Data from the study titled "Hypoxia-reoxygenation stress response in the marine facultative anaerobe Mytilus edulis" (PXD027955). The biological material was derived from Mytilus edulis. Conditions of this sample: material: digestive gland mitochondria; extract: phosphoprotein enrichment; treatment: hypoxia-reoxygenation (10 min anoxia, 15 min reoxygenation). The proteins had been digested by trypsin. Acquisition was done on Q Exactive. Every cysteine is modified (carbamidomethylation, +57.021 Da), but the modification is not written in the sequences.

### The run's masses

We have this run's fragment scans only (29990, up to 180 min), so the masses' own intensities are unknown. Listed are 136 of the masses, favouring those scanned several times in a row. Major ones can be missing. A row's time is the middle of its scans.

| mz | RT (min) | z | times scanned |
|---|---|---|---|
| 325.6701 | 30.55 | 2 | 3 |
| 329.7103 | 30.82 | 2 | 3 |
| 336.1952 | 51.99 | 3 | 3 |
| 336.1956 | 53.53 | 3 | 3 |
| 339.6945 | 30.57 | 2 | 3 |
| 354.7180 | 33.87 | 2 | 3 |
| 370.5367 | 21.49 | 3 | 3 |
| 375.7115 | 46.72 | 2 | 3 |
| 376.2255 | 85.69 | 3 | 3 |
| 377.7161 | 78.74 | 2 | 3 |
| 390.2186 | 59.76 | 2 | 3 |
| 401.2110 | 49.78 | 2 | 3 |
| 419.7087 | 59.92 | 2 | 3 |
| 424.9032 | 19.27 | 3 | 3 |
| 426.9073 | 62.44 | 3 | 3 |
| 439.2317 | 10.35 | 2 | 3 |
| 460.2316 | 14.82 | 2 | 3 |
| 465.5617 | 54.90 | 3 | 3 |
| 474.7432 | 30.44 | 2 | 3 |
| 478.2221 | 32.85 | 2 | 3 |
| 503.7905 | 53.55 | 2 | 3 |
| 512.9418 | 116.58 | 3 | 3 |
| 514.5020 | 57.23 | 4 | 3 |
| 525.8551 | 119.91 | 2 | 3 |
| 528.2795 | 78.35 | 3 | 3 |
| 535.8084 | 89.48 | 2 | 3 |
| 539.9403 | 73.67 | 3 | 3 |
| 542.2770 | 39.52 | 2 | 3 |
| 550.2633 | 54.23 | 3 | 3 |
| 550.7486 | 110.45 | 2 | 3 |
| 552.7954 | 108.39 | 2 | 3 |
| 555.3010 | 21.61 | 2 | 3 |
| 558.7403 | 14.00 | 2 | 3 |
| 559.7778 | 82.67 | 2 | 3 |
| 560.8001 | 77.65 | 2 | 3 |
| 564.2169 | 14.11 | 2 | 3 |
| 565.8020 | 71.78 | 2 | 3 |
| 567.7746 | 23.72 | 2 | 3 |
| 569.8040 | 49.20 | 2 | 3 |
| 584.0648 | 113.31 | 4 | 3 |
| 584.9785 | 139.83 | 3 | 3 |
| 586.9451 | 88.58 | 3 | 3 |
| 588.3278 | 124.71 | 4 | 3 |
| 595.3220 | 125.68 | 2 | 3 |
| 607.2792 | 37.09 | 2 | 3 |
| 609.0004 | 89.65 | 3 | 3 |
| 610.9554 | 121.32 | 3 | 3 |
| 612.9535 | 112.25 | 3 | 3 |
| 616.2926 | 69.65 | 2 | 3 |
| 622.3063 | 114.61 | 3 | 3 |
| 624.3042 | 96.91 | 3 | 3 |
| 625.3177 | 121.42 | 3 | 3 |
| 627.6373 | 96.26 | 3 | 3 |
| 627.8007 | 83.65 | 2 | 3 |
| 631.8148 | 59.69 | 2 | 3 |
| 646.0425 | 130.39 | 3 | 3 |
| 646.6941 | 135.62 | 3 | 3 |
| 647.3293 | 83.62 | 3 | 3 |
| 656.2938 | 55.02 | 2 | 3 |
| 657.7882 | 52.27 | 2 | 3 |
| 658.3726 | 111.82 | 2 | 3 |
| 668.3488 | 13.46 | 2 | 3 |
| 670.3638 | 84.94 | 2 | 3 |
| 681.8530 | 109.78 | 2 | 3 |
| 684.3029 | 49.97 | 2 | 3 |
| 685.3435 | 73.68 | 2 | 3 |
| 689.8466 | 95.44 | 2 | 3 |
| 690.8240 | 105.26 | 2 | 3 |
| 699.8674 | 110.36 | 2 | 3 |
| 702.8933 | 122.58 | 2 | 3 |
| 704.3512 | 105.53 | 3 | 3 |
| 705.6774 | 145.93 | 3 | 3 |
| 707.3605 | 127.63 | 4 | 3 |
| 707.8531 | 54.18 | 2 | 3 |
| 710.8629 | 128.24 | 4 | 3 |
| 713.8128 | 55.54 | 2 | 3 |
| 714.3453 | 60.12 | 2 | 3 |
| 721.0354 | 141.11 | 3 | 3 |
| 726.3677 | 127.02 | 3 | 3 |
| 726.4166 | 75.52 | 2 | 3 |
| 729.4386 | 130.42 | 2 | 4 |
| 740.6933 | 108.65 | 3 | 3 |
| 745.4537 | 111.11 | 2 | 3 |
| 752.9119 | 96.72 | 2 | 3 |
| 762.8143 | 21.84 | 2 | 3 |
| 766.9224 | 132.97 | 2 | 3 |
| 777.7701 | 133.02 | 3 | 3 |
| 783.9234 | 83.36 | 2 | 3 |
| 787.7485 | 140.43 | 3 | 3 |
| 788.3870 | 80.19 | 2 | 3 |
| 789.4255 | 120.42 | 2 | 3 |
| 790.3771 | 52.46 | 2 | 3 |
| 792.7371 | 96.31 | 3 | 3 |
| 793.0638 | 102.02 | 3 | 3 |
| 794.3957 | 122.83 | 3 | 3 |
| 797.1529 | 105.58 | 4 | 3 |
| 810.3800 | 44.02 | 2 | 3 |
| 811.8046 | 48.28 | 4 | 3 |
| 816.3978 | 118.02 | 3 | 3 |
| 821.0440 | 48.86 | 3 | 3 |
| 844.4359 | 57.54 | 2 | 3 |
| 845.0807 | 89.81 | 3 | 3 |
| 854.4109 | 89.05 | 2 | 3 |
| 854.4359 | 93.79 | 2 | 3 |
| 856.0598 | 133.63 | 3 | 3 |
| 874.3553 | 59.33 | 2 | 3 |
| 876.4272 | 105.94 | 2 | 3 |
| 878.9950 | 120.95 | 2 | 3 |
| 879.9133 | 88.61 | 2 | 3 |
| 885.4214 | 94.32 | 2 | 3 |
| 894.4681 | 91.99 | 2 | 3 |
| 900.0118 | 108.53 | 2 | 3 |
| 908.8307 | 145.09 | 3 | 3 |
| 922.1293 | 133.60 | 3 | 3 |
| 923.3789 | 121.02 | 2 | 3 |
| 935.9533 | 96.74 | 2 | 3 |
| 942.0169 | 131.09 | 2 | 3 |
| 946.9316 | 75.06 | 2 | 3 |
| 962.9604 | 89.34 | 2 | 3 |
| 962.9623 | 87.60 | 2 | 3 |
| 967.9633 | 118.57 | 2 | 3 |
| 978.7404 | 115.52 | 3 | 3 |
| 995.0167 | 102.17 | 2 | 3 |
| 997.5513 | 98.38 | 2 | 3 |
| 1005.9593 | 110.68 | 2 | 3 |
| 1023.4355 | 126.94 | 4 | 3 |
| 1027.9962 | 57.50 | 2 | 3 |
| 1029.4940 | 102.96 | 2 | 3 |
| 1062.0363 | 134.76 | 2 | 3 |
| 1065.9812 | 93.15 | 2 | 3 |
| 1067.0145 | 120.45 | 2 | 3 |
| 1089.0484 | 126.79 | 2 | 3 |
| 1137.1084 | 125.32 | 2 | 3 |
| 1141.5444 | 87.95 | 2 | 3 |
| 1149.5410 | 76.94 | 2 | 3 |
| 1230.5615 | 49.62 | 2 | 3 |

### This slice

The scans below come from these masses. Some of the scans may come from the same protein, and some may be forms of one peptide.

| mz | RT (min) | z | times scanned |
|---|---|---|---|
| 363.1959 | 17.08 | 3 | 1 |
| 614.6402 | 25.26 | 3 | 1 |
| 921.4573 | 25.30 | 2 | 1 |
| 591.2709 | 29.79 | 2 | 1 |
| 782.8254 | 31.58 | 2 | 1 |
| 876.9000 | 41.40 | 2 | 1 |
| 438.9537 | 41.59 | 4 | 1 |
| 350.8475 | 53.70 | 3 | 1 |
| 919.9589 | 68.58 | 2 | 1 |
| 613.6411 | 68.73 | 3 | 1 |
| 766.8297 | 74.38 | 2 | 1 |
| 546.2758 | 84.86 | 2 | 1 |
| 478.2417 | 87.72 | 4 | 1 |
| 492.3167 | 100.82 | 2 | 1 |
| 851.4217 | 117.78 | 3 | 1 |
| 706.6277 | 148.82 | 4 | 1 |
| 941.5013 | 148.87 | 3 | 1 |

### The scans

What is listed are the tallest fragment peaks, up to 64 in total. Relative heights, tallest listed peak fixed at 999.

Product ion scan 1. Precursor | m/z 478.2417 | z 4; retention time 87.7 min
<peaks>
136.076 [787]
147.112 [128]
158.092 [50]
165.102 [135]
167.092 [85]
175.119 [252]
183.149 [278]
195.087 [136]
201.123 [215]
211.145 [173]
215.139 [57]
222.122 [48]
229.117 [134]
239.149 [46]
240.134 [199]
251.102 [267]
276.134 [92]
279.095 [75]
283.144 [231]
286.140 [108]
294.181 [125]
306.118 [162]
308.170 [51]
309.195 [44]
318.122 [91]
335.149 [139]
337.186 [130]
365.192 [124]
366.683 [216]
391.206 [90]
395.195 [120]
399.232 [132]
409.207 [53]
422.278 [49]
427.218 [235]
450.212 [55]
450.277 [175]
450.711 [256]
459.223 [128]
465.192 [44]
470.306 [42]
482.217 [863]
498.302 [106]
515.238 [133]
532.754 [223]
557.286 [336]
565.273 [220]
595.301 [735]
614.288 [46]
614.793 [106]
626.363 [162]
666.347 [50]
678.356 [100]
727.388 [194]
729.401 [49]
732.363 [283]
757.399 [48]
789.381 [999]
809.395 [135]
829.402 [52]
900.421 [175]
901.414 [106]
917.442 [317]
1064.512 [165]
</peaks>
Candidates, best first:
- QKPLTDYFQGHIFCR (prob. 99%)
Peak labels:
136.076: Y immonium
158.092: y1-NH3
167.092: int. GH-CO
175.119: y1
183.149: int. PL-CO
195.087: int. GH
211.145: int. PL
215.139: int. LT
239.149: b2-H2O
240.134: b2-NH3
251.102: int. DY-CO
276.134: int. FQ
279.095: int. DY
308.170: int. GHI
318.122: y2-NH3
335.149: y2
337.186: b3-NH3
366.683: y5++
395.195: y6++
427.218: int. PLTD
450.711: y7-NH3++
459.223: y7++
465.192: y3-NH3
482.217: y3
532.754: y8++
595.301: y4
614.288: y9++
666.347: b6-NH3
732.363: y5
789.381: y6
829.402: b7-NH3
917.442: y7
1064.512: y8

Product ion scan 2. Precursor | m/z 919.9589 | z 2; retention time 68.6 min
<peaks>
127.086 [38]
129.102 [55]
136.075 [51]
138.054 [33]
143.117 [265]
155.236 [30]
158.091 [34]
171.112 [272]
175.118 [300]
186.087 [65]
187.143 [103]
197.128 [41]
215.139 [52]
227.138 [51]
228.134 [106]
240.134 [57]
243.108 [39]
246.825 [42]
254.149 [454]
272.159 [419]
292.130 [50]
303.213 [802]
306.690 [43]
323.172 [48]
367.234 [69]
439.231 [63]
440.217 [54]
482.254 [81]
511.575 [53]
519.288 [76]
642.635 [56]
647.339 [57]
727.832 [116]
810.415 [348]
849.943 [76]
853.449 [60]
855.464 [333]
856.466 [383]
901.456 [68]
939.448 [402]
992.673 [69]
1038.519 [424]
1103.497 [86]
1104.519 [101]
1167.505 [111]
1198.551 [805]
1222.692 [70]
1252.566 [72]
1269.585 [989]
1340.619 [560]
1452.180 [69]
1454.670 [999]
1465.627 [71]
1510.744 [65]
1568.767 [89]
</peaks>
Candidates, best first:
- GITINAACVEYQTDKR (prob. 99%)
Peak labels:
136.075: Y immonium
143.117: a2
158.091: y1-NH3
171.112: b2
175.118: y1
186.087: int. NA
187.143: int. IT-CO
197.128: int. IT-H2O
215.139: int. IT
228.134: int. IN
254.149: b3-H2O
272.159: b3
292.130: int. YQ
303.213: y2
367.234: b4-H2O
482.254: b5-NH3
519.288: y4
647.339: y5
727.832: y12++
810.415: y6
939.448: y7
1038.519: y8
1198.551: y9
1252.566: y10-NH3
1269.585: y10
1340.619: y11
1454.670: y12

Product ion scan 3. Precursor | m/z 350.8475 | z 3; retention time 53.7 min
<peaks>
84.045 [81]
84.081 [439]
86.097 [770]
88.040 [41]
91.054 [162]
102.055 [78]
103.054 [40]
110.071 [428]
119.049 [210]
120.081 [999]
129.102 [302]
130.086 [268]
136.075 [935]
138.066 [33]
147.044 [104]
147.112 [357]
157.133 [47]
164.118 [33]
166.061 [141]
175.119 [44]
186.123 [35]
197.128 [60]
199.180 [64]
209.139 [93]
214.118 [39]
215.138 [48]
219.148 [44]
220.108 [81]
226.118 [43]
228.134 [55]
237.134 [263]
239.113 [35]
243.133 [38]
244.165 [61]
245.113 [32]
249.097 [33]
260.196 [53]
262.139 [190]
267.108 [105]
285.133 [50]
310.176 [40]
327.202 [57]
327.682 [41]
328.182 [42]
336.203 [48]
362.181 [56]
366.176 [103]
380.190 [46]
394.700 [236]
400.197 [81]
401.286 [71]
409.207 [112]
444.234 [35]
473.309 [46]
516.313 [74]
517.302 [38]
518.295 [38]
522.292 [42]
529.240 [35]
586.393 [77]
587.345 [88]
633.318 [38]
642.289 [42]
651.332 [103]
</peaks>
Candidates, best first:
- YVHELFDK (prob. 99%)
Peak labels:
84.045: E-H2O immonium
84.081: K-NH3 immonium
86.097: L/I immonium
88.040: D immonium
102.055: E immonium
110.071: H immonium
120.081: F immonium
129.102: y1-H2O
130.086: y1-NH3
136.075: Y immonium
147.112: y1
209.139: int. VH-CO
215.138: int. EL-CO
237.134: int. VH
239.113: int. HE-CO
243.133: int. EL
245.113: y2-NH3
249.097: int. HE-H2O
262.139: y2
267.108: int. HE
362.181: int. HEL-H2O
366.176: int. VHE
380.190: int. HEL
394.700: y6++
400.197: b3
409.207: y3
444.234: y7++
522.292: y4
529.240: b4
633.318: y5-H2O
651.332: y5

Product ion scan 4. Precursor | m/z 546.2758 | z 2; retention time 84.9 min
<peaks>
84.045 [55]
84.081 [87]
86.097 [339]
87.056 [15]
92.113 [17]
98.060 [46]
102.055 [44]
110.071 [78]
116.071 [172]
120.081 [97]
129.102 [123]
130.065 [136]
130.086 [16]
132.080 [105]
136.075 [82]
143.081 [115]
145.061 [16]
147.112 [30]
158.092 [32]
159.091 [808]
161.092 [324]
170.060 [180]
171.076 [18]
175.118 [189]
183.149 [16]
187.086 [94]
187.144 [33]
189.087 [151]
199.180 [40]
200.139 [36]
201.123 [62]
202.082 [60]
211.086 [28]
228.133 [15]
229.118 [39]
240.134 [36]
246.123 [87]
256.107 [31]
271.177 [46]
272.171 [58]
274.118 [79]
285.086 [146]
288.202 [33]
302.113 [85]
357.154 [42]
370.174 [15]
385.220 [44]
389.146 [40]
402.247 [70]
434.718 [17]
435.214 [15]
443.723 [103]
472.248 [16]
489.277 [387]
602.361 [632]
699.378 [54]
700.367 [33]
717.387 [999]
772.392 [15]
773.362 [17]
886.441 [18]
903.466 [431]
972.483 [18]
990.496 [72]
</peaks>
Candidates, best first:
- TSWDLSNIR (prob. 99%)
Peak labels:
86.097: L/I immonium
87.056: N immonium
158.092: y1-NH3
159.091: W immonium
161.092: a2
171.076: b2-H2O
175.118: y1
189.087: b2
200.139: int. NI-CO
201.123: int. LS
202.082: int. SN
228.133: int. NI
229.118: int. DL
246.123: int. SW-CO
256.107: int. SW-H2O
271.177: y2-NH3
274.118: int. SW
288.202: y2
302.113: int. WD
357.154: b3-H2O
385.220: y3-NH3
389.146: int. SWD
402.247: y3
443.723: y7-NH3++
472.248: y4-NH3
489.277: y4
602.361: y5
699.378: y6-H2O
700.367: y6-NH3
717.387: y6
886.441: y7-NH3
903.466: y7
972.483: y8-H2O
990.496: y8

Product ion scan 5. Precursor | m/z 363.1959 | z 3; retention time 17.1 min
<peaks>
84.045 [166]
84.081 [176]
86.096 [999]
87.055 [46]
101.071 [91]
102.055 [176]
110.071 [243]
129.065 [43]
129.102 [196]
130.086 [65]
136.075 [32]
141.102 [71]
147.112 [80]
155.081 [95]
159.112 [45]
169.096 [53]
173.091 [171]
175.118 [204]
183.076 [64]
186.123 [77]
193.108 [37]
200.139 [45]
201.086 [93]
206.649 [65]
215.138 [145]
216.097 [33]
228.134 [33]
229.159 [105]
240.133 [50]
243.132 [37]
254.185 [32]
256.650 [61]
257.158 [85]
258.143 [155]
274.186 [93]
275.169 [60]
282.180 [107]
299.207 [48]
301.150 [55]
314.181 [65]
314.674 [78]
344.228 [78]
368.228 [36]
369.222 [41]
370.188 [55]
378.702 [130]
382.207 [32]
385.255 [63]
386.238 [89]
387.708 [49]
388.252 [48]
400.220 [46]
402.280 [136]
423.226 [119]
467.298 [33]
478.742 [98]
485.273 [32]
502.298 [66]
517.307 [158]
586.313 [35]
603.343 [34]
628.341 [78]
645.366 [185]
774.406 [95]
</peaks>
Candidates, best first:
- LEAEQDKVR (prob. 99%)
Peak labels:
84.045: E-H2O immonium
84.081: K-NH3 immonium
86.096: L/I immonium
101.071: Q immonium
102.055: E immonium
173.091: int. EA-CO
175.118: y1
183.076: int. EA-H2O
201.086: int. EA
215.138: a2
243.132: b2
257.158: y2-NH3
274.186: y2
314.181: y5-H2O++
314.674: y5-NH3++
378.702: y6-H2O++
385.255: y3-NH3
387.708: y6++
402.280: y3
423.226: y7++
478.742: y8-H2O++
517.307: y4
628.341: y5-NH3
645.366: y5
774.406: y6

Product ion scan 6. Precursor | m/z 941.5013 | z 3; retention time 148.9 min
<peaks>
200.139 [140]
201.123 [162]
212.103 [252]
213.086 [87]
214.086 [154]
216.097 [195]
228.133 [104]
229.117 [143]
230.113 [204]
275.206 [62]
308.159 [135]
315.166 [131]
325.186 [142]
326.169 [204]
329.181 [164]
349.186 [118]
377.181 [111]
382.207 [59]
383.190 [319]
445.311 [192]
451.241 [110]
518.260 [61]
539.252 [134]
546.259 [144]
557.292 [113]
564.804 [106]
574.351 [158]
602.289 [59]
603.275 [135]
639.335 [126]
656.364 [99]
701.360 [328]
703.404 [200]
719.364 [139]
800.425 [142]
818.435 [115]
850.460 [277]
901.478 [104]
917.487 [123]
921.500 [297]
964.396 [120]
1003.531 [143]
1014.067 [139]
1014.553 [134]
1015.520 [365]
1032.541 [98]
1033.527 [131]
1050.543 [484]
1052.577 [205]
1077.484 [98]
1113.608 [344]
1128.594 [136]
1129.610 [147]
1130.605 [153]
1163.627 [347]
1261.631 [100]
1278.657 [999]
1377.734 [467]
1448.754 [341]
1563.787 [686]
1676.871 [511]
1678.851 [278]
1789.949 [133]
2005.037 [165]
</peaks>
Candidates, best first:
- QTIGYGVVTNILDAVDIEAFEEGLKK (prob. 99%)
Peak labels:
200.139: int. NI-CO
201.123: int. VT
212.103: b2-H2O
213.086: b2-NH3
216.097: int. TN
228.133: int. NI
229.117: int. LD
230.113: b2
275.206: y2
315.166: int. VTN
325.186: b3-H2O
326.169: b3-NH3
329.181: int. TNI
377.181: int. GYGV
382.207: b4-H2O
383.190: b4-NH3
445.311: y4
546.259: b5-NH3
574.351: y5
602.289: b6-H2O
603.275: b6-NH3
701.360: b7-H2O
703.404: y6
719.364: b7
800.425: b8-H2O
818.435: b8
850.460: y7
901.478: b9-H2O
921.500: y8
1015.520: b10-H2O
1032.541: y9-H2O
1033.527: b10
1050.543: y9
1128.594: b11-H2O
1130.605: y21++
1163.627: y10
1261.631: y11-NH3
1278.657: y11
1377.734: y12
1448.754: y13
1563.787: y14
1676.871: y15
1789.949: y16
2005.037: y18

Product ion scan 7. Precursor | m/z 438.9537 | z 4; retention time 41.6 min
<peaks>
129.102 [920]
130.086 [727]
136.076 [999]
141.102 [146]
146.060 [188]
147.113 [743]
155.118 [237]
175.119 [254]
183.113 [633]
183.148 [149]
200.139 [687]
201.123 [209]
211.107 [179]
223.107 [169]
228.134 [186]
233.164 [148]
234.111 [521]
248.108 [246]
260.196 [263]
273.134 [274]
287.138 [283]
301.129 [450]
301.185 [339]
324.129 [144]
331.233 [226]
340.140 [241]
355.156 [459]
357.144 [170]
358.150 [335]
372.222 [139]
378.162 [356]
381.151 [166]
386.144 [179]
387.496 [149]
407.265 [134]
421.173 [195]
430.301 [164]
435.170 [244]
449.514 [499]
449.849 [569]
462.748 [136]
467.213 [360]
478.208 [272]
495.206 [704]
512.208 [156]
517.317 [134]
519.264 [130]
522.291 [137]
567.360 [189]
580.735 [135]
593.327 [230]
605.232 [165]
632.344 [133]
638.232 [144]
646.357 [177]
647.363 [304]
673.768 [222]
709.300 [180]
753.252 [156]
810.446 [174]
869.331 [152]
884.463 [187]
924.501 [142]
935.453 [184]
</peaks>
Candidates, best first:
- HYGHVDCPGHADFIK (prob. 99%)
Peak labels:
129.102: y1-H2O
130.086: y1-NH3
136.076: Y immonium
147.113: y1
248.108: b4++
260.196: y2
273.134: a2
301.129: b2
324.129: int. HAD
340.140: b3-H2O
355.156: b6++
358.150: b3
381.151: int. GHAD
387.496: b10+++
407.265: y3
435.170: b7++
449.514: b12+++
449.849: b12+++ isotope
467.213: a4
495.206: b4
512.208: b9++
522.291: y4
580.735: b10++
593.327: y5
673.768: b12++
709.300: b6
869.331: b7
884.463: y8

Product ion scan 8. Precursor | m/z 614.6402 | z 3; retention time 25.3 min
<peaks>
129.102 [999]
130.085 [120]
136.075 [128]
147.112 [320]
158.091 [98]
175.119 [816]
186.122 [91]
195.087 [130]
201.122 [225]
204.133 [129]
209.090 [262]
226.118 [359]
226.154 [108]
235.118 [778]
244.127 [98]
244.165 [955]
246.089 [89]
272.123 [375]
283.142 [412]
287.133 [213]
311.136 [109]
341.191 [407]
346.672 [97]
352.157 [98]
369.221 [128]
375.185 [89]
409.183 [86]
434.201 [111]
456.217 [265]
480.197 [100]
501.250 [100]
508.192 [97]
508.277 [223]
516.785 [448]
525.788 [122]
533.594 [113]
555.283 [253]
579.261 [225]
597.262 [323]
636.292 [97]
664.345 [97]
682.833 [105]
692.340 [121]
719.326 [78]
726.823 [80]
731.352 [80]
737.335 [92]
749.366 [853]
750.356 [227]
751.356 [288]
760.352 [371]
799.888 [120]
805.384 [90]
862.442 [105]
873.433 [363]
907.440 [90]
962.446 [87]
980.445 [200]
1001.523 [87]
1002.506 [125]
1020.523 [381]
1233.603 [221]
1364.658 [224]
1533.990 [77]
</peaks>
Candidates, best first:
- DKPHMNVGTIGHVDHGK (prob. 99%)
Peak labels:
129.102: y1-H2O
130.085: y1-NH3
147.112: y1
186.122: y2-H2O
204.133: y2
226.118: b2-H2O
244.127: b2
341.191: y3
346.672: y6++
352.157: int. HVD
375.185: y7++
456.217: y4
480.197: int. PHMN
533.594: y15+++
555.283: y5
579.261: int. PHMNV
682.833: y13++
692.340: y6
731.352: y7-H2O
749.366: y7
751.356: b14++
799.888: y15++
862.442: y8
962.446: b9-H2O
980.445: b9
1002.506: y10-H2O
1020.523: y10
1233.603: y12
1364.658: y13

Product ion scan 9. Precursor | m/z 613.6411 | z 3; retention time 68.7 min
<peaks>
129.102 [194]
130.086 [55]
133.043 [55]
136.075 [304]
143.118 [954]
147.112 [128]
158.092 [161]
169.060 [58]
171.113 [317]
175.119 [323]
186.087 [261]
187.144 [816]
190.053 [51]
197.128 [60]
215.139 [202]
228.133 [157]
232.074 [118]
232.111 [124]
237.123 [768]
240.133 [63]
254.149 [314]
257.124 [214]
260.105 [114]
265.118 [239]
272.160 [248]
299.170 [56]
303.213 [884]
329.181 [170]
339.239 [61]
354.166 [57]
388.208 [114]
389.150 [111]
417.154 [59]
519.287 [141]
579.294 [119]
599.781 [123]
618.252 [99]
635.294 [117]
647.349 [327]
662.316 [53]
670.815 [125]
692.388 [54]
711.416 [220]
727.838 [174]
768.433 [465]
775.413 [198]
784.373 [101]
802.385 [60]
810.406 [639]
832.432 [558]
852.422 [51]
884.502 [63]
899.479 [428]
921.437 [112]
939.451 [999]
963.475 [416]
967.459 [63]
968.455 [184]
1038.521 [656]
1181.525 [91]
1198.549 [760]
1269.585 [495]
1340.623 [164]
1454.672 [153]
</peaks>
Same neutral mass as scan 2, at another charge and at about the same time. Recurring here: that scan's y6, y7, y8, y9, y10, y11, y12 and y12++.
Candidates, best first:
- GITINAACVEYQTDKR (prob. 99%)
Peak labels:
133.043: C(cam) immonium
136.075: Y immonium
143.118: a2
158.092: y1-NH3
171.113: b2
175.119: y1
186.087: int. NA
187.144: int. IT-CO
197.128: int. IT-H2O
215.139: int. IT
228.133: int. IN
232.074: int. AC
232.111: int. CV-CO
254.149: b3-H2O
257.124: int. NAA
260.105: int. CV
272.160: b3
299.170: int. INA
303.213: y2
329.181: int. TIN
389.150: int. CVE
417.154: int. NAAC
519.287: y4
599.781: y9++
635.294: y10++
647.349: y5
670.815: y11++
727.838: y12++
784.373: y13++
810.406: y6
921.437: y7-H2O
939.451: y7
1038.521: y8
1181.525: y9-NH3
1198.549: y9
1269.585: y10
1340.623: y11
1454.672: y12

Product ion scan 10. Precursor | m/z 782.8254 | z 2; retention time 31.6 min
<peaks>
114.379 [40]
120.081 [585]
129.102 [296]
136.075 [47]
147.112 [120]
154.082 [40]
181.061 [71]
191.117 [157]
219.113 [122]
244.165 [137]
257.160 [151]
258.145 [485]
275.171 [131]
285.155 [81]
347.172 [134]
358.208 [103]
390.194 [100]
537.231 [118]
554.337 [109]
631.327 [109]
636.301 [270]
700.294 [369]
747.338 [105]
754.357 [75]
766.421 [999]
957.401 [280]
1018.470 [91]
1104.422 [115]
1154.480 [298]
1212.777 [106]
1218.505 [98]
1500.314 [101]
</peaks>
Candidates, best first:
- FAQNM(+15.99)EQYM(+15.99)DQK (prob. 99%)
Peak labels:
120.081: F immonium
129.102: y1-H2O
136.075: Y immonium
147.112: y1
191.117: a2
219.113: b2
257.160: y2-H2O
258.145: y2-NH3
275.171: y2
347.172: b3
390.194: y3
537.231: y4
636.301: y5-CH4SO
700.294: y5
957.401: y7
1104.422: y8
1154.480: y9-CH4SO

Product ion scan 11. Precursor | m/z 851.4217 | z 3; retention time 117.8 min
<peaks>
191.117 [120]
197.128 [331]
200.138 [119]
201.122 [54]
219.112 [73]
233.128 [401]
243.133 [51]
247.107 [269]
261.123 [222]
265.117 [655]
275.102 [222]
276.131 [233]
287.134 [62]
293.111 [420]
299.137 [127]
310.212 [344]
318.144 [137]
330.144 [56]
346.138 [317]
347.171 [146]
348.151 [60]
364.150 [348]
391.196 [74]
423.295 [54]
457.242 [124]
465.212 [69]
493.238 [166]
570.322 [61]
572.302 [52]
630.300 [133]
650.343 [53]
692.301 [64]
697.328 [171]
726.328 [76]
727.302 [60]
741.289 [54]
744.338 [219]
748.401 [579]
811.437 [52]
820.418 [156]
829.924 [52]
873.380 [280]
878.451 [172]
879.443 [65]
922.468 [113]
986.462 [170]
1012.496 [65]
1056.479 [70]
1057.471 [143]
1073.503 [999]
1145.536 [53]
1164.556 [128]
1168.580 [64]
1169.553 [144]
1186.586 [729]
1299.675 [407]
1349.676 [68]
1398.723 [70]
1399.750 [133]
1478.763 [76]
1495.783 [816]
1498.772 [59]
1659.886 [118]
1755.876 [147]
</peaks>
Candidates, best first:
- EYAFQASPYPVILSIENHCSVK (prob. 99%)
Peak labels:
191.117: int. AF-CO
197.128: int. PV
201.122: int. LS
219.112: int. AF
233.128: int. PY-CO
243.133: int. IE
261.123: int. PY
265.117: a2
275.102: b2-H2O
276.131: int. FQ
287.134: int. QAS
293.111: b2
310.212: int. PVI
330.144: int. SPY-H2O
346.138: b3-H2O
347.171: int. AFQ
348.151: int. SPY
364.150: b3
423.295: int. PVIL
457.242: int. PYPV
493.238: y4
570.322: int. PYPVI
630.300: y5
650.343: y11++
692.301: b6-H2O
726.328: y6-H2O
727.302: y6-NH3
744.338: y6
748.401: y13++
829.924: y14++
873.380: y7
878.451: y15++
986.462: y8
1012.496: y18-H2O++
1056.479: y9-NH3
1057.471: b9
1073.503: y9
1145.536: b20-NH3++
1168.580: y10-H2O
1169.553: y10-NH3
1186.586: y10
1299.675: y11
1398.723: y12
1478.763: y13-NH3
1495.783: y13
1755.876: y15

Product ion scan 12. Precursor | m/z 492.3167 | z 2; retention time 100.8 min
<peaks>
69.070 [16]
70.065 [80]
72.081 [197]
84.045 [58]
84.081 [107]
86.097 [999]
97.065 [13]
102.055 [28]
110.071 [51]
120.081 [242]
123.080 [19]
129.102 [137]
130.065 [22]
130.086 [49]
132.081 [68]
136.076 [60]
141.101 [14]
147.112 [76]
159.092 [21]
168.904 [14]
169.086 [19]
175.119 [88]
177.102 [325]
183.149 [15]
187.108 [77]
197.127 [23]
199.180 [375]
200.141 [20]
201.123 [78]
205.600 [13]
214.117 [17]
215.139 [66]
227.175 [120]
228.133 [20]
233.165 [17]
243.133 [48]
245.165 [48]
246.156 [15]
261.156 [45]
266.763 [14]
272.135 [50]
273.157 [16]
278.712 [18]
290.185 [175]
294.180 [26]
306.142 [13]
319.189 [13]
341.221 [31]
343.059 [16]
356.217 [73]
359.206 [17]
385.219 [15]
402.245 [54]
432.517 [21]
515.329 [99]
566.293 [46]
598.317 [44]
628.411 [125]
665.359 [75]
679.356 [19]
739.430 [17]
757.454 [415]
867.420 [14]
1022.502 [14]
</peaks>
Candidates, best first:
- LIEILLNR (prob. 99%)
Peak labels:
84.045: E-H2O immonium
86.097: L/I immonium
102.055: E immonium
175.119: y1
199.180: a2
200.141: int. LN-CO
215.139: int. IE-CO
227.175: b2
228.133: int. LN
243.133: int. IE
272.135: y2-NH3
356.217: b3
385.219: y3-NH3
402.245: y3
515.329: y4
628.411: y5
757.454: y6

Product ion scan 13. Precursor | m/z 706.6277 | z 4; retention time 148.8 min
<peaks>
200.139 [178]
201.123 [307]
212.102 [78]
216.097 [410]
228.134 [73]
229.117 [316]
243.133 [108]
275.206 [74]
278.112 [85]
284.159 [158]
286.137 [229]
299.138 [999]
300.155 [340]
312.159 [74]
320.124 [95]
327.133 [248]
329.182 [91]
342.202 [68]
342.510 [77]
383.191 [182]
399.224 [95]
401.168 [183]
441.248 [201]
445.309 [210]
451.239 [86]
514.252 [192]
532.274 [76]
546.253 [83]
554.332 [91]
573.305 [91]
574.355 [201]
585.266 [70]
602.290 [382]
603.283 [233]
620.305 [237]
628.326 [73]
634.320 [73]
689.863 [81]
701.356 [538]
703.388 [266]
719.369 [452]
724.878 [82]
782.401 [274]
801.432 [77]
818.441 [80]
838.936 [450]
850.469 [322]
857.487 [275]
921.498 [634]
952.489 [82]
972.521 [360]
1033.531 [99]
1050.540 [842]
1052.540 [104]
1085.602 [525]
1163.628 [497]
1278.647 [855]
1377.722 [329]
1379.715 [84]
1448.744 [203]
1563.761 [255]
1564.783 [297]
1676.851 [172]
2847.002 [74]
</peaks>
Candidates, best first:
- QTIGYGVVTNILDAVDIEAFEEGLKK isolated at M+1 (prob. 99%)
Peak labels:
200.139: int. NI-CO
201.123: int. VT
212.102: b2-H2O
216.097: int. TN
228.134: int. NI
229.117: int. LD
243.133: int. IE
275.206: y2
278.112: int. GYG
284.159: y7+++
286.137: int. DAV
300.155: int. LDA
329.182: int. TNI
342.202: int. ILD
383.191: b4-NH3
399.224: int. LDAV
445.309: y4
546.253: b5-NH3
573.305: y10-H2O++
574.355: y5
602.290: b6-H2O
603.283: b6-NH3
620.305: b6
701.356: b7-H2O
703.388: y6
719.369: b7
724.878: y13++
782.401: y14++
818.441: b8
838.936: y15++
850.469: y7
921.498: y8
952.489: y17++
1033.531: b10
1050.540: y9
1052.540: y19++
1163.628: y10
1278.647: y11
1377.722: y12
1448.744: y13
1563.761: y14
1676.851: y15

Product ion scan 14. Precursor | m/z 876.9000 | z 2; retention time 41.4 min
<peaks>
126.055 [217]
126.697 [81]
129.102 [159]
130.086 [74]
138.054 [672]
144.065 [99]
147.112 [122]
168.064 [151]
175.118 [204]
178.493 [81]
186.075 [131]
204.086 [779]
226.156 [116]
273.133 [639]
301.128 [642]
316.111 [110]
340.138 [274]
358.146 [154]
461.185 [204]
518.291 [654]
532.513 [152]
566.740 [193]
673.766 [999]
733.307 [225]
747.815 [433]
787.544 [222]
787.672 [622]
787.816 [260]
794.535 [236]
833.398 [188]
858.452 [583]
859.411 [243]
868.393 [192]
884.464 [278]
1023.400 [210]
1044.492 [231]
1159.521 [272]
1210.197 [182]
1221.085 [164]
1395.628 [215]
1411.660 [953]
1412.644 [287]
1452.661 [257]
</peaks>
Same neutral mass as scan 7, at another charge and at about the same time. The peaks in common include scan 7's b2, b3, b12++, y1 and y8.
Candidates, best first:
- HYGHVDCPGHADFIK (prob. 99%)
Peak labels:
129.102: y1-H2O
130.086: y1-NH3
147.112: y1
273.133: a2
301.128: b2
340.138: b3-H2O
358.146: b3
673.766: b12++
868.393: p-NH3++
884.464: y8
1023.400: b9
1044.492: y9
1159.521: y10
1395.628: y12
1452.661: y13

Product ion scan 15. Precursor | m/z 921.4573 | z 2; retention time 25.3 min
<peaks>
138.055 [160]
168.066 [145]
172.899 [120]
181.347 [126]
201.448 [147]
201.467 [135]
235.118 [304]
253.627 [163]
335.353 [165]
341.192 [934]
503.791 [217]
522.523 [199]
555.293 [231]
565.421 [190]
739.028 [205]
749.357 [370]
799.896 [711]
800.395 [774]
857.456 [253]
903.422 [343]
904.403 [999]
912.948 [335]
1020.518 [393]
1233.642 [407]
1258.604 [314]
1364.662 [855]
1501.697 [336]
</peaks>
The same neutral mass as scan 8, in a different charge state and at about the same time. Shared peaks include that scan's y3, y5, y7, y10, y13 and y15++.
Candidates, best first:
- DKPHMNVGTIGHVDHGK (prob. 90%)
Peak labels:
235.118: int. PH
341.192: y3
555.293: y5
749.357: y7
799.896: y15++
800.395: y15++ isotope
912.948: p-NH3++
1020.518: y10
1233.642: y12
1364.662: y13
1501.697: b14

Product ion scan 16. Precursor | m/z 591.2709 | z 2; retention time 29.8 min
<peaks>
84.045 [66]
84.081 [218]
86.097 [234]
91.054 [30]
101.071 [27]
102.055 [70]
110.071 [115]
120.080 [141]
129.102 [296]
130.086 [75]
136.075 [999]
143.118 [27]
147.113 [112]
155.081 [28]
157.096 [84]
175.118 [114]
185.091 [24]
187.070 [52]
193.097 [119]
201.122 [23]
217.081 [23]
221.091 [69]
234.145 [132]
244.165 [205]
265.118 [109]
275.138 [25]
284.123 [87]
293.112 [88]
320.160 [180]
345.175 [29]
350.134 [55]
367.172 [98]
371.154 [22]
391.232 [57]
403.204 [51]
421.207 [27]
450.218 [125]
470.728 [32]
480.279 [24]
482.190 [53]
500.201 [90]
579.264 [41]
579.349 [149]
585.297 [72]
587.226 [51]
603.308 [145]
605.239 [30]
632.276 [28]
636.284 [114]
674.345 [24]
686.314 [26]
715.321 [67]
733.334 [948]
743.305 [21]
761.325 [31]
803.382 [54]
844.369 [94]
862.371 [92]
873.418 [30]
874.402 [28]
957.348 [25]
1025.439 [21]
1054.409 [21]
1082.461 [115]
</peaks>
Candidates, best first:
- VGYEPGESESK (prob. 99%)
Peak labels:
84.045: E-H2O immonium
84.081: K-NH3 immonium
102.055: E immonium
129.102: a2
130.086: y1-NH3
136.075: Y immonium
147.113: y1
155.081: int. PG
157.096: b2
187.070: int. GE
193.097: int. GY-CO
217.081: int. ES
221.091: int. GY
234.145: y2
265.118: int. YE-CO
284.123: int. EPG
293.112: int. YE
320.160: b3
345.175: y3-H2O
350.134: int. GYE
367.172: y7++
371.154: int. PGES
450.218: y4
500.201: int. PGESE
579.264: y5
587.226: int. PGESES
636.284: y6
715.321: y7-H2O
733.334: y7
844.369: y8-H2O
862.371: y8
1025.439: y9
1082.461: y10

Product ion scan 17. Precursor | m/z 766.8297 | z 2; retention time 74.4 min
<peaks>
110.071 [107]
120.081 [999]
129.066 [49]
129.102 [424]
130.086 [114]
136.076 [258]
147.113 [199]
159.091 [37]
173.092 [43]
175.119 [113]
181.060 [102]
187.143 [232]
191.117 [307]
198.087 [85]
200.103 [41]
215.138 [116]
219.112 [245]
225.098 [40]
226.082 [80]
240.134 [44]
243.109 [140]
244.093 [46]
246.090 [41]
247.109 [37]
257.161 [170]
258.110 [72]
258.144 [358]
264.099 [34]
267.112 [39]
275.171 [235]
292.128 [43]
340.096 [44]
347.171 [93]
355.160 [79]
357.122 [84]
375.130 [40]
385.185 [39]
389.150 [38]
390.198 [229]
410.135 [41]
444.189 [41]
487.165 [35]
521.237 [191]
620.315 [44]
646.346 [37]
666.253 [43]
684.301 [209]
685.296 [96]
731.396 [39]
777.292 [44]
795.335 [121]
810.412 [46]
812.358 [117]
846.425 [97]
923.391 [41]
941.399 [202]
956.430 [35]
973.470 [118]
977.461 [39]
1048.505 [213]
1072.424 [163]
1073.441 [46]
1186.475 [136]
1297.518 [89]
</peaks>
Relative to scan 10, the neutral mass is about 31.99 Da lighter. Recurring here: scan 10's b2, b3, y1, y2 and y3.
Candidates, best first:
- FAQNMEQYMDQK (prob. 99%)
Peak labels:
120.081: F immonium
129.102: y1-H2O
130.086: y1-NH3
136.076: Y immonium
147.113: y1
191.117: a2
200.103: int. AQ
219.112: b2
243.109: int. QN
244.093: int. DQ
246.090: int. NM
257.161: y2-H2O
258.110: int. EQ
258.144: y2-NH3
275.171: y2
292.128: int. QY
347.171: b3
357.122: int. NME-H2O
375.130: int. NME
389.150: int. MEQ
390.198: y3
410.135: int. YMD
444.189: b4-NH3
521.237: y4
684.301: y5
795.335: y6-NH3
812.358: y6
923.391: y7-H2O
941.399: y7
1186.475: y9
1297.518: y10-NH3

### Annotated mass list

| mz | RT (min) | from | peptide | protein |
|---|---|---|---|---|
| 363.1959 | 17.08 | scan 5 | LEAEQDKVR | RRBP1 (A0A8S3U509) |
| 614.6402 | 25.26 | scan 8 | DKPHMNVGTIGHVDHGK | Elongation factor Tu, mitochondrial (A0A8S3QDV1) |
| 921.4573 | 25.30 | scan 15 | DKPHMNVGTIGHVDHGK | Elongation factor Tu, mitochondrial (A0A8S3QDV1) |
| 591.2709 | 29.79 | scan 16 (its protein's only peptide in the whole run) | VGYEPGESESK | Uncharacterized protein YMR196W (A0A8S3RWA2) (rests on one peptide) |
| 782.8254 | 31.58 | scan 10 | FAQNM(+15.99)EQYM(+15.99)DQK | Phosphoinositide phospholipase C (A0A8S3RT83) |
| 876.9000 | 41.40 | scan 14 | HYGHVDCPGHADFIK | Elongation factor Tu, mitochondrial (A0A8S3QDV1) |
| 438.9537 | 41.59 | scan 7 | HYGHVDCPGHADFIK | Elongation factor Tu, mitochondrial (A0A8S3QDV1) |
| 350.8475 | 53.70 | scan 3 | YVHELFDK | Phosphoinositide phospholipase C (A0A8S3RT83) |
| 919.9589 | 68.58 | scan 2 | GITINAACVEYQTDKR | Elongation factor Tu, mitochondrial (A0A8S3QDV1) |
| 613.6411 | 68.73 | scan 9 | GITINAACVEYQTDKR | Elongation factor Tu, mitochondrial (A0A8S3QDV1) |
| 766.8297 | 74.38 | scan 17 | FAQNMEQYMDQK | Phosphoinositide phospholipase C (A0A8S3RT83) |
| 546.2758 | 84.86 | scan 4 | TSWDLSNIR | Phosphoinositide phospholipase C (A0A8S3RT83) |
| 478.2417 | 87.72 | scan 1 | QKPLTDYFQGHIFCR | Elongation factor Tu, mitochondrial (A0A8S3QDV1) |
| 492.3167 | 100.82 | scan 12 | LIEILLNR | RRBP1 (A0A8S3U509) |
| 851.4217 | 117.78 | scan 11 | EYAFQASPYPVILSIENHCSVK | Phosphoinositide phospholipase C (A0A8S3RT83) |
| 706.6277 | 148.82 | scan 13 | QTIGYGVVTNILDAVDIEAFEEGLKK isolated at M+1 | Elongation factor Tu, mitochondrial (A0A8S3QDV1) |
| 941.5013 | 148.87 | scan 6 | QTIGYGVVTNILDAVDIEAFEEGLKK | Elongation factor Tu, mitochondrial (A0A8S3QDV1) |

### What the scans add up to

- Scans 1, 2, 6, 7, 8, 9, 13, 14 and 15: 5 peptides of Elongation factor Tu, mitochondrial (MEDL_8704, A0A8S3QDV1). These scans cover residues 69-85, 120-150, 381-395 and 442-467 of its 481 residues.
- Scans 3, 4, 10, 11 and 17: 4 peptides of Phosphoinositide phospholipase C (MEDL_26753, A0A8S3RT83). These scans cover residues 84-92, 144-155, 213-220 and 411-432 of its 633 residues.
- Scans 5 and 12: 2 peptides of RRBP1 (MEDL_53555, A0A8S3U509). These scans cover residues 70-78 and 262-269 of its 1020 residues.